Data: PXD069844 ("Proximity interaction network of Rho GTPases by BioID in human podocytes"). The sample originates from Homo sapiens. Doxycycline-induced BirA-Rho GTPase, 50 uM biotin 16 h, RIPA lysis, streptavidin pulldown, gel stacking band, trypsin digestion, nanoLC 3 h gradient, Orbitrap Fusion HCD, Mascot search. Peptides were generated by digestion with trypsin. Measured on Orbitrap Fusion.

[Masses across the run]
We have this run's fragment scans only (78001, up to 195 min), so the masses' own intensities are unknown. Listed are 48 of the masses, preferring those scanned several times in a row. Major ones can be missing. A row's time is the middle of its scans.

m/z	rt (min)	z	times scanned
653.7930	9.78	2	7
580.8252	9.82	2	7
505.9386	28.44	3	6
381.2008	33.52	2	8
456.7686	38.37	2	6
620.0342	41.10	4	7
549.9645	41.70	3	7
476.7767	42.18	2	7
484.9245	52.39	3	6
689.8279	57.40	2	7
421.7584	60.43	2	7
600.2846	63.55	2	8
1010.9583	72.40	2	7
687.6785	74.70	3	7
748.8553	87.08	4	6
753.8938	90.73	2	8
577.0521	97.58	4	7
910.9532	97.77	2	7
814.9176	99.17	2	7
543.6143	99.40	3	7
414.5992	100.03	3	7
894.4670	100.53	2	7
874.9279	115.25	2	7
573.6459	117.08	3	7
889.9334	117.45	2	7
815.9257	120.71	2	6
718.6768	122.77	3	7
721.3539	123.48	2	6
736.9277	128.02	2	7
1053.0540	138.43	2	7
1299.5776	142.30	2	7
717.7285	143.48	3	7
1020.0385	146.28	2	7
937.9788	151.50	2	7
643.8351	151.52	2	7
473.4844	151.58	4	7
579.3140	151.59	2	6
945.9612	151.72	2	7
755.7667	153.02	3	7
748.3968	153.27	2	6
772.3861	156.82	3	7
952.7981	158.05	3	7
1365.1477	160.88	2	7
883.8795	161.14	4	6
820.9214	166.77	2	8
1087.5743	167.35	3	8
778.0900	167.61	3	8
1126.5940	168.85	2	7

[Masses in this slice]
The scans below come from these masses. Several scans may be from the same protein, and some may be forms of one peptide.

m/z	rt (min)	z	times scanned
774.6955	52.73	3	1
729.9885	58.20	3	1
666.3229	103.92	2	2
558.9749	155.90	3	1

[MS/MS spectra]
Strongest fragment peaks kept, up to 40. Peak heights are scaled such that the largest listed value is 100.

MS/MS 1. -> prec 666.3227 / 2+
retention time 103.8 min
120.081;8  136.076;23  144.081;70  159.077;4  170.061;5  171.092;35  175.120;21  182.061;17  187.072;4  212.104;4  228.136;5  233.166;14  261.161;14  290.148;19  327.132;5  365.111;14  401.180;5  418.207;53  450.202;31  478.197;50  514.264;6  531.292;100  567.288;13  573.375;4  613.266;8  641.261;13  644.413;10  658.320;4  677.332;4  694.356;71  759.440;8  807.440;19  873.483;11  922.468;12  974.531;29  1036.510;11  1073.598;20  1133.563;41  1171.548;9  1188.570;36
Matched peaks: -
Sequences that fit: no reliable match

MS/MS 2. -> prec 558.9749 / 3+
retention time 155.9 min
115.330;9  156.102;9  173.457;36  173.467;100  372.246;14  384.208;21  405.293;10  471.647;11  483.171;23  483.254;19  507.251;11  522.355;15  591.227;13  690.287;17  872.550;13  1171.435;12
Matched peaks:
591.227 b5
690.287 b6
872.550 y8
Sequences that fit: {"SRDC[Carboxymethyl]AVLSAIIDLIK": "60%"}
Protein: ATP-dependent DNA/RNA helicase DHX36 (DHX36, Q9H2U1), if the peptide is right

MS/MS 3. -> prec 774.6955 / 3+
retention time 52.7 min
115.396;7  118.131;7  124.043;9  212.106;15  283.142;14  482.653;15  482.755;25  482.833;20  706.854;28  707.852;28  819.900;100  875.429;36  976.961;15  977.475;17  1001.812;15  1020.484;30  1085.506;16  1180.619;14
Matched peaks:
212.106 b3
283.142 b4
706.854 y15^2
819.900 y17^2
875.429 y18-NH3^2
976.961 y20^2
1020.484 y21^2
Sequences that fit: {"GPGASGEQPEPGEAAAGGAAEEARR": "60%"}
Protein: Golgi resident protein GCP60 (ACBD3, Q9H3P7), if the peptide is right

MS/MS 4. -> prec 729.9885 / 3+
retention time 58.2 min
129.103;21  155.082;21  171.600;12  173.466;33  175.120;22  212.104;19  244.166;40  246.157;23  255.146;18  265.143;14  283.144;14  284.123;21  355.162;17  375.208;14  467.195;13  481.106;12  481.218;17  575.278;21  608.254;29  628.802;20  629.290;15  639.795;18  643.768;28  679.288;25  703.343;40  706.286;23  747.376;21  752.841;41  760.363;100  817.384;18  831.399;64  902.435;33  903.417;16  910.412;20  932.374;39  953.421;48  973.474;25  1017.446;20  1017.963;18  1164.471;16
Matched peaks:
155.082 b2
175.120 y1
212.104 b3
246.157 y2
255.146 a4
283.144 b4
284.123 internal PGE
355.162 internal EQP
575.278 y5
628.802 y14^2
629.290 y6-NH3
703.343 y7
752.841 y16^2
760.363 y8
831.399 y9
902.435 y10
932.374 b10
953.421 y20^2
973.474 y11
1017.446 y22^2
Sequences that fit: {"GPGASGEQPEPGEAAAGGAAEEAR, carrying a sodium ion in place of a proton (+21.982 Da) at an undetermined site": "90%"}
Protein: Golgi resident protein GCP60 (ACBD3, Q9H3P7)

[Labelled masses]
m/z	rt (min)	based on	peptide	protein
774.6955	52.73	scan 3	GPGASGEQPEPGEAAAGGAAEEARR (uncertain)	ACBD3, if the peptide is right
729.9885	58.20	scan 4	GPGASGEQPEPGEAAAGGAAEEAR with a sodium ion in place of a proton (+21.982 Da) (unlocalised)	ACBD3
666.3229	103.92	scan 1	no label	-
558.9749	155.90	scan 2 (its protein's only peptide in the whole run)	SRDC[Carboxymethyl]AVLSAIIDLIK (uncertain)	DHX36, if the peptide is right (rests on one peptide)